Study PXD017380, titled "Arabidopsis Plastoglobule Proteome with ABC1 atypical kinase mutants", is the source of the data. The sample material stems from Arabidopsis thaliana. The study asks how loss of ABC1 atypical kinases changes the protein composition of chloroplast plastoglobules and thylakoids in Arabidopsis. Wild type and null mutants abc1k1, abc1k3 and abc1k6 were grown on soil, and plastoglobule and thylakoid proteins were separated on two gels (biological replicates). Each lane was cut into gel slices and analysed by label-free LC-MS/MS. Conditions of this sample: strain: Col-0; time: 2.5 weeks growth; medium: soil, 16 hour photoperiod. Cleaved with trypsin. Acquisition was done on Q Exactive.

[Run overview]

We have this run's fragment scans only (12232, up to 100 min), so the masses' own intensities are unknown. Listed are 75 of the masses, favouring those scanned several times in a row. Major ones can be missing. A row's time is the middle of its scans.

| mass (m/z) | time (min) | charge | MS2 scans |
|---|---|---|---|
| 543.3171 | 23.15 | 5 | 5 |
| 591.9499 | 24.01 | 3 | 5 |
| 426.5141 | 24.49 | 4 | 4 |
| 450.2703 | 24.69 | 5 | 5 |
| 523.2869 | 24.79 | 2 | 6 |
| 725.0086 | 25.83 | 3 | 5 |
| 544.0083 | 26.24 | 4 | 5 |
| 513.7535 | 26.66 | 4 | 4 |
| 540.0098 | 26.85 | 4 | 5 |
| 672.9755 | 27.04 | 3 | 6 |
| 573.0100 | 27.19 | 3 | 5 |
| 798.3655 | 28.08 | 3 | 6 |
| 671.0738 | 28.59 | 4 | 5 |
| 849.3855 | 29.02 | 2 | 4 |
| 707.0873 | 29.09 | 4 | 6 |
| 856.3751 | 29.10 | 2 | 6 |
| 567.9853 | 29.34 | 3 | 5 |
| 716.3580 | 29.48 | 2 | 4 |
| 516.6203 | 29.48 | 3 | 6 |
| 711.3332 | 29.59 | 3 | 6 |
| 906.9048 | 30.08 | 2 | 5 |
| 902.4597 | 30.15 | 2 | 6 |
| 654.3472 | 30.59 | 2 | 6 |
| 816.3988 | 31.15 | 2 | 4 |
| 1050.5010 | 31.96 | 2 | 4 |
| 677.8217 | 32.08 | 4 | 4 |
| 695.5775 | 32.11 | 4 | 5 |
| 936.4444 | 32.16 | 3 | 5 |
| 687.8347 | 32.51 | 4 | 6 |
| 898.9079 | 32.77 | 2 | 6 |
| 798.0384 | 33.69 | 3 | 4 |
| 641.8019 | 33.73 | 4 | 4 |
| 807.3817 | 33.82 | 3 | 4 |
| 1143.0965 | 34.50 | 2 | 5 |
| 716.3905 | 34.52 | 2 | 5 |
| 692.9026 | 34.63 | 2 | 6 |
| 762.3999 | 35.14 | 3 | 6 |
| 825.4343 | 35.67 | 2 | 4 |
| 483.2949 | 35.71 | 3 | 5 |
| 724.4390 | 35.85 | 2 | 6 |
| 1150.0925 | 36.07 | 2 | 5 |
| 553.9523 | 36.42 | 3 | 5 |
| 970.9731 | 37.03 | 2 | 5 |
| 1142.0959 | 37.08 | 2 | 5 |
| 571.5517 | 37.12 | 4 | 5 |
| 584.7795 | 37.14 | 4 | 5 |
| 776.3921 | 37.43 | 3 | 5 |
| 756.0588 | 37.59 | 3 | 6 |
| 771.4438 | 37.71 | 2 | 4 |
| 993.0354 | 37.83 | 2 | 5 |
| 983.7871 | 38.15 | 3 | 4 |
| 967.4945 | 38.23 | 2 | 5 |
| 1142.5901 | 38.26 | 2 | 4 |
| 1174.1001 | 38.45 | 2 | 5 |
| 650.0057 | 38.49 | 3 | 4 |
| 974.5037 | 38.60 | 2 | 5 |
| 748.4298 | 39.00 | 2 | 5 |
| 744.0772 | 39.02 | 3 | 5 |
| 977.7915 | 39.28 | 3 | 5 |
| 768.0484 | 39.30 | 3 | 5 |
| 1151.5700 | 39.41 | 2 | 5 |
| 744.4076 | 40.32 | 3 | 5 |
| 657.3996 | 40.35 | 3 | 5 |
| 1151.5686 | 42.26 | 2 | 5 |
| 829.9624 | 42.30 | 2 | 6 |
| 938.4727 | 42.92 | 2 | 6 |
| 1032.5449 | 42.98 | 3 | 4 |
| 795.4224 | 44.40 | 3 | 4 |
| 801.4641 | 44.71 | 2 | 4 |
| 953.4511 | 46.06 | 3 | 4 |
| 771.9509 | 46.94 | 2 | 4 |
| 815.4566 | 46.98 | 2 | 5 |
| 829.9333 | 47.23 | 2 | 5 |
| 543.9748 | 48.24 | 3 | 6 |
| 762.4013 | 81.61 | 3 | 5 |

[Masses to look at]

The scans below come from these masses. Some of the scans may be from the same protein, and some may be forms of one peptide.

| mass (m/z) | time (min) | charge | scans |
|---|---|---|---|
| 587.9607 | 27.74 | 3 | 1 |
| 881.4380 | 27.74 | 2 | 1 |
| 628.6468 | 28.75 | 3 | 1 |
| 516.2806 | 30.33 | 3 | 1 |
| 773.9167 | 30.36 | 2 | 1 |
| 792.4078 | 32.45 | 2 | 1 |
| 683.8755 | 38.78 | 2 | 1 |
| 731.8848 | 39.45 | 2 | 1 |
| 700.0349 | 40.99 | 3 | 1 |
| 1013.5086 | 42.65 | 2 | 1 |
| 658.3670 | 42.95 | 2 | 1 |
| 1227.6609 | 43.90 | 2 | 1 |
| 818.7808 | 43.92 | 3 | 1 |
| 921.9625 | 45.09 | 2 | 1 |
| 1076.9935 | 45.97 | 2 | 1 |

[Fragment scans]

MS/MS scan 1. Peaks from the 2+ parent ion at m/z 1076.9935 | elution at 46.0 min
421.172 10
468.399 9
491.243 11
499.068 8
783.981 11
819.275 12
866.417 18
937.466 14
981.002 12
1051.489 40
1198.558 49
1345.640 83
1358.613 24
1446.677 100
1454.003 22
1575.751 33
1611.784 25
What it could be:
1. AYADGTQTFFNAFVEAMNR - 0.90
Protein: Peroxidase 33 (PER33, P24101) (or a close relative)
Peak labels: b4 (421.172); y4 (491.243); y7 (866.417); y8 (937.466); y9 (1051.489); y10 (1198.558); y11 (1345.640); y12 (1446.677)

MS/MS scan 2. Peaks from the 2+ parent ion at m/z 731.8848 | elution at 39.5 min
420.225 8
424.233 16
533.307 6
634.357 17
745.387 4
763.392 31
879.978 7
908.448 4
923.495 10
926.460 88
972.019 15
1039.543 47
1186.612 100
What it could be:
1. YIFLYETITGSR - 0.99
Protein: Phosphoribosylaminoimidazole-succinocarboxamide synthase, chloroplastic (PUR7, P38025)
Peak labels: y4 (420.225); y5 (533.307); y6 (634.357); y7-H2O (745.387); y7 (763.392); y8-H2O (908.448); y8 (926.460); y9 (1039.543); y10 (1186.612)

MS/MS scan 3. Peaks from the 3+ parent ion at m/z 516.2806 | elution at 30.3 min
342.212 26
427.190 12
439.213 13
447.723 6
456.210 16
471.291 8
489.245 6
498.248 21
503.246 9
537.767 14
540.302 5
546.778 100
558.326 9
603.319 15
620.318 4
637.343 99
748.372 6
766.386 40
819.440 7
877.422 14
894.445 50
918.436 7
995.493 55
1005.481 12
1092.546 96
What it could be:
1. IDIIPTQEPIHDR - 0.99
Protein: Phosphoribosylaminoimidazole-succinocarboxamide synthase, chloroplastic (PUR7, P38025)
Peak labels: y7-NH3²⁺ (439.213); y7²⁺ (447.723); internal-PTQE (456.210); y8-H2O²⁺ (489.245); y8²⁺ (498.248); y9-H2O²⁺ (537.767); y9²⁺ (546.778); y10²⁺ (603.319); y5-NH3 (620.318); y5 (637.343); y6-H2O (748.372); y6 (766.386); y7-NH3 (877.422); y7 (894.445); y8 (995.493); y9 (1092.546)

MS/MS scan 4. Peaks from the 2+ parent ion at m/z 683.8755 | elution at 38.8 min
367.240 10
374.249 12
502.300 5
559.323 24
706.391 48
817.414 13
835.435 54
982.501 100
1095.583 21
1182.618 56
What it could be:
1. ALSLFEFGQGVAK - 0.99
Protein: Phosphoribosylaminoimidazole-succinocarboxamide synthase, chloroplastic (PUR7, P38025)
Peak labels: b4-H2O (367.240); y5 (502.300); y6 (559.323); y7 (706.391); y8-H2O (817.414); y8 (835.435); y9 (982.501); y10 (1095.583); y11 (1182.618)

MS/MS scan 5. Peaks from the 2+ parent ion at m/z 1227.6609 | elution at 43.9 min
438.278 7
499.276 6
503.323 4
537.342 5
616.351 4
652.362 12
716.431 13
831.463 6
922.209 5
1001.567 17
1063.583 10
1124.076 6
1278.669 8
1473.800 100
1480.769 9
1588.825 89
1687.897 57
What it could be:
1. SEIPIVQVDPVFEGLDGGVGSLVK - 0.90
Protein: 5'-adenylylsulfate reductase 2, chloroplastic (APR2, P92981)
Peak labels: y5 (503.323); internal-PIVQV (537.342); y8 (716.431); y9 (831.463); y11 (1001.567); y15 (1473.800); y16 (1588.825); y17 (1687.897)

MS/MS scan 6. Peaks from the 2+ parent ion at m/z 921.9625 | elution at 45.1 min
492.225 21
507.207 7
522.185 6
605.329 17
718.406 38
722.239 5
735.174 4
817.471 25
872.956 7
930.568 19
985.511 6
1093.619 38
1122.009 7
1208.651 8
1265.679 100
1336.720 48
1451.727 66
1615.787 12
What it could be:
1. DIYDAGDYLVLITTDR - 0.99
Protein: Phosphoribosylaminoimidazole-succinocarboxamide synthase, chloroplastic (PUR7, P38025)
Peak labels: b4 (507.207); y5 (605.329); y6 (718.406); y7 (817.471); y8 (930.568); y9 (1093.619); y10 (1208.651); y11 (1265.679); y12 (1336.720); y13 (1451.727)

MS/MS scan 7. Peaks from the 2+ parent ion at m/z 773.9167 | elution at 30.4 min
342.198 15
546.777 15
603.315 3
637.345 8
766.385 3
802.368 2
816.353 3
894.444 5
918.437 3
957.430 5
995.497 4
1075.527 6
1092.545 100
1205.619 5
Same neutral mass as scan 3, in a different charge state and at about the same time. The peaks in common include that scan's y5, y6, y7, y8, y9, y9²⁺ and y10²⁺.
What it could be:
1. IDIIPTQEPIHDR - 0.99
Protein: Phosphoribosylaminoimidazole-succinocarboxamide synthase, chloroplastic (PUR7, P38025)
Peak labels: b3 (342.198); y9²⁺ (546.777); y10²⁺ (603.315); y5 (637.345); y6 (766.385); y7 (894.444); y8 (995.497); y9-NH3 (1075.527); y9 (1092.545); y10 (1205.619)

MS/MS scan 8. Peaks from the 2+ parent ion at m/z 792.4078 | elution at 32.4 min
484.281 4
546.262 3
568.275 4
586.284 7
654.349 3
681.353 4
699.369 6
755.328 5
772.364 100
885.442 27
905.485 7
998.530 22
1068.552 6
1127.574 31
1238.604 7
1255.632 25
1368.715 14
What it could be:
1. SQLQELIPEQQDR - 0.99
Protein: Citrate synthase 4, mitochondrial (CSY4, P20115)
Peak labels: internal-LQEL (484.281); y4 (546.262); b5-H2O (568.275); b5 (586.284); b6-H2O (681.353); b6 (699.369); y6-NH3 (755.328); y6 (772.364); y7 (885.442); y8 (998.530); y9 (1127.574); y10-NH3 (1238.604); y10 (1255.632); y11 (1368.715)

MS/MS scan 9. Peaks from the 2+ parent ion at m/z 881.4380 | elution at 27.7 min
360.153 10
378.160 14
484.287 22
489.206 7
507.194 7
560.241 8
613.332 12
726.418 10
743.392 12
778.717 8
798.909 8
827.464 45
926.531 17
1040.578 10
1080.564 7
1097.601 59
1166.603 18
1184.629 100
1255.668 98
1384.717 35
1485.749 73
What it could be:
1. FETEASGNVTLETVHK - 0.99
Protein: Nicotinate-nucleotide pyrophosphorylase [carboxylating], chloroplastic (QPT, Q9ZU32)
Peak labels: b3-H2O (360.153); y4 (484.287); b4-H2O (489.206); b5-H2O (560.241); y5 (613.332); y6 (726.418); y14²⁺ (743.392); y15-H2O²⁺ (798.909); y7 (827.464); y8 (926.531); y9 (1040.578); y10-NH3 (1080.564); y10 (1097.601); y11 (1184.629); y12 (1255.668); y13 (1384.717); y14 (1485.749)

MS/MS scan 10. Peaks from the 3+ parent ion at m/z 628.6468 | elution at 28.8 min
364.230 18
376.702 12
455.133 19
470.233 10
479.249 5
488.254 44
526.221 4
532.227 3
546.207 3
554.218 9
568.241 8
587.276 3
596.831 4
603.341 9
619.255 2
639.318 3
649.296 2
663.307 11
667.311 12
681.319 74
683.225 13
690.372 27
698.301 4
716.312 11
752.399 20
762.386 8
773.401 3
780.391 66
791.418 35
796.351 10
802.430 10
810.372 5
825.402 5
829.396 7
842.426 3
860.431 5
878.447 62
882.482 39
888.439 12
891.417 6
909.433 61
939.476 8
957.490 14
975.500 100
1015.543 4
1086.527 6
What it could be:
1. ILHSDDVEPSTSDVELK - 0.99
Protein: Uncharacterized protein AT4g33540 (T16L1.30, O81871)
Peak labels: b3 (364.230); y9-H2O²⁺ (479.249); y9²⁺ (488.254); y5 (603.341); b6-H2O (663.307); b6 (681.319); y6 (690.372); a7 (752.399); b7-H2O (762.386); y7-H2O (773.401); b7 (780.391); y7 (791.418); y8-H2O (860.431); y8 (878.447); b8-H2O (891.417); b8 (909.433); y9-H2O (957.490); y9 (975.500); y10-H2O (1086.527)

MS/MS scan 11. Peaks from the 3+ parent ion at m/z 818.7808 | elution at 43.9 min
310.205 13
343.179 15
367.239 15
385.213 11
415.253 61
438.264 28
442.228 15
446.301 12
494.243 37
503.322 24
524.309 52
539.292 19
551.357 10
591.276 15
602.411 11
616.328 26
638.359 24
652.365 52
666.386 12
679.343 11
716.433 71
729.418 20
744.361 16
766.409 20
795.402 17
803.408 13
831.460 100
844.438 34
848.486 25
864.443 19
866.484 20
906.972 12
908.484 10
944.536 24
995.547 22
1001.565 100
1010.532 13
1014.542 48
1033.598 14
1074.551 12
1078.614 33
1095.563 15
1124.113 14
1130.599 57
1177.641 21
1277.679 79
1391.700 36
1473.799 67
Same neutral mass as scan 5, in a different charge state and at about the same time. Recurring here: that scan's y5, y8, y9, y11 and y15.
What it could be:
1. SEIPIVQVDPVFEGLDGGVGSLVK - 0.99
Protein: 5'-adenylylsulfate reductase 2, chloroplastic (APR2, P92981)
Peak labels: internal-VQVD (442.228); y4 (446.301); y5 (503.322); internal-PIVQVD (652.365); y8 (716.433); y9 (831.460); y17²⁺ (844.438); b8-H2O (848.486); b8 (866.484); y18²⁺ (908.484); y10 (944.536); y11 (1001.565); y20²⁺ (1014.542); y12 (1130.599); b11 (1177.641); y13 (1277.679); y15 (1473.799)

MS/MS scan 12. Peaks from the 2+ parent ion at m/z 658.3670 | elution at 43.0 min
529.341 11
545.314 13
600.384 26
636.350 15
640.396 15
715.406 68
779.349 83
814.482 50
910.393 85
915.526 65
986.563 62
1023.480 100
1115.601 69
What it could be:
1. SLEATVDAILAGR - 0.99
Protein: AAA+ ATPase domain-containing protein (AXX17_At1g67380, A0A178W8K7)
Peak labels: y5 (529.341); y6 (600.384); y7 (715.406); y8 (814.482); y9 (915.526); y10 (986.563); y11 (1115.601)

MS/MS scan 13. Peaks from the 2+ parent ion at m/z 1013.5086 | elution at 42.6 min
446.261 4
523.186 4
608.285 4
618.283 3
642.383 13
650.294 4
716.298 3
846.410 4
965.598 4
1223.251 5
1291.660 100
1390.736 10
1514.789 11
What it could be:
1. YETELVPFEEFPVALDK - 0.90
Protein: Enoyl-[acyl-carrier-protein] reductase, mitochondrial (At3g45770, Q8LCU7)
Peak labels: y4 (446.261); b5-H2O (618.283); y6 (642.383); y11 (1291.660); y12 (1390.736)

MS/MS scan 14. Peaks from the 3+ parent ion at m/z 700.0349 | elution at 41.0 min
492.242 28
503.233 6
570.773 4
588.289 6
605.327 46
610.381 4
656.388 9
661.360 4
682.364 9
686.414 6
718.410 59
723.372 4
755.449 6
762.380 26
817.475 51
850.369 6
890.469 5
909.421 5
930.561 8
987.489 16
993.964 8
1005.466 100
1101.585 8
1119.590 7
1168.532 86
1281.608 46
Against scan 6, the neutral mass is about 255.17 Da heavier. The peaks in common include that scan's y5, y6, y7 and y8. Shifted by that mass: that scan's b4 to 762.380 (b6 here).
What it could be:
1. VRDIYDAGDYLVLITTDR - 0.90
Protein: Phosphoribosylaminoimidazole-succinocarboxamide synthase, chloroplastic (PUR7, P38025)
Peak labels: y4 (492.242); b9²⁺ (503.233); y5 (605.327); y6 (718.410); b6 (762.380); y7 (817.475); y8 (930.561); b9 (1005.466); b10 (1168.532); b11 (1281.608)

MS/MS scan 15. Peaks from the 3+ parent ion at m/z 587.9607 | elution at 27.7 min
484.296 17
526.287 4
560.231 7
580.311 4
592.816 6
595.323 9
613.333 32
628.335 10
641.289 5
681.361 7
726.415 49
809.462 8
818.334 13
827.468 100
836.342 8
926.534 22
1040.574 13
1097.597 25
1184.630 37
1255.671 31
The same neutral mass as scan 9, at another charge and at about the same time. Shared peaks include that scan's y5, y6, y7, y8, y9, y10, y11 and y12.
What it could be:
1. FETEASGNVTLETVHK - 0.99
Protein: Nicotinate-nucleotide pyrophosphorylase [carboxylating], chloroplastic (QPT, Q9ZU32)
Peak labels: y4 (484.296); b5-H2O (560.231); y11²⁺ (592.816); y5-H2O (595.323); y5 (613.333); y12²⁺ (628.335); y6 (726.415); y7-H2O (809.462); b8-H2O (818.334); y7 (827.468); b8 (836.342); y8 (926.534); y9 (1040.574); y10 (1097.597); y11 (1184.630); y12 (1255.671)

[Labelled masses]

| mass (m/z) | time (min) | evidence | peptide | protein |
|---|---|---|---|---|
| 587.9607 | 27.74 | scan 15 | FETEASGNVTLETVHK | QPT |
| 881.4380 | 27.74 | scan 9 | FETEASGNVTLETVHK | QPT |
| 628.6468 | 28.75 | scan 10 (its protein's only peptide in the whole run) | ILHSDDVEPSTSDVELK | T16L1.30 (rests on one peptide) |
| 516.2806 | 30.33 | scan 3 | IDIIPTQEPIHDR | PUR7 |
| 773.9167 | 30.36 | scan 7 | IDIIPTQEPIHDR | PUR7 |
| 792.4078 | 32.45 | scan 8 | SQLQELIPEQQDR | CSY4 |
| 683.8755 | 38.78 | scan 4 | ALSLFEFGQGVAK | PUR7 |
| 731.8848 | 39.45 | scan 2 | YIFLYETITGSR | PUR7 |
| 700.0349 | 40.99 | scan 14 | VRDIYDAGDYLVLITTDR | PUR7 |
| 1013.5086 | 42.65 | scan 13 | YETELVPFEEFPVALDK | At3g45770 |
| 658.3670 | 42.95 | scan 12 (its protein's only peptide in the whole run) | SLEATVDAILAGR | AAA+ ATPase domain-containing protein (A0A178W8K7) (rests on one peptide) |
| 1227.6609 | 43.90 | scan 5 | SEIPIVQVDPVFEGLDGGVGSLVK | APR2 |
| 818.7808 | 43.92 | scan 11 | SEIPIVQVDPVFEGLDGGVGSLVK | APR2 |
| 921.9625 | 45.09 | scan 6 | DIYDAGDYLVLITTDR | PUR7 |
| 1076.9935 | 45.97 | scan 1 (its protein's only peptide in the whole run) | AYADGTQTFFNAFVEAMNR | PER33 (or a close relative) (rests on one peptide) |

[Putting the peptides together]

- Scans 2, 3, 4, 6, 7 and 14: 5 peptides of Phosphoribosylaminoimidazole-succinocarboxamide synthase, chloroplastic (PUR7, P38025). These scans cover residues 114-131, 270-282 and 372-396 of its 411 residues.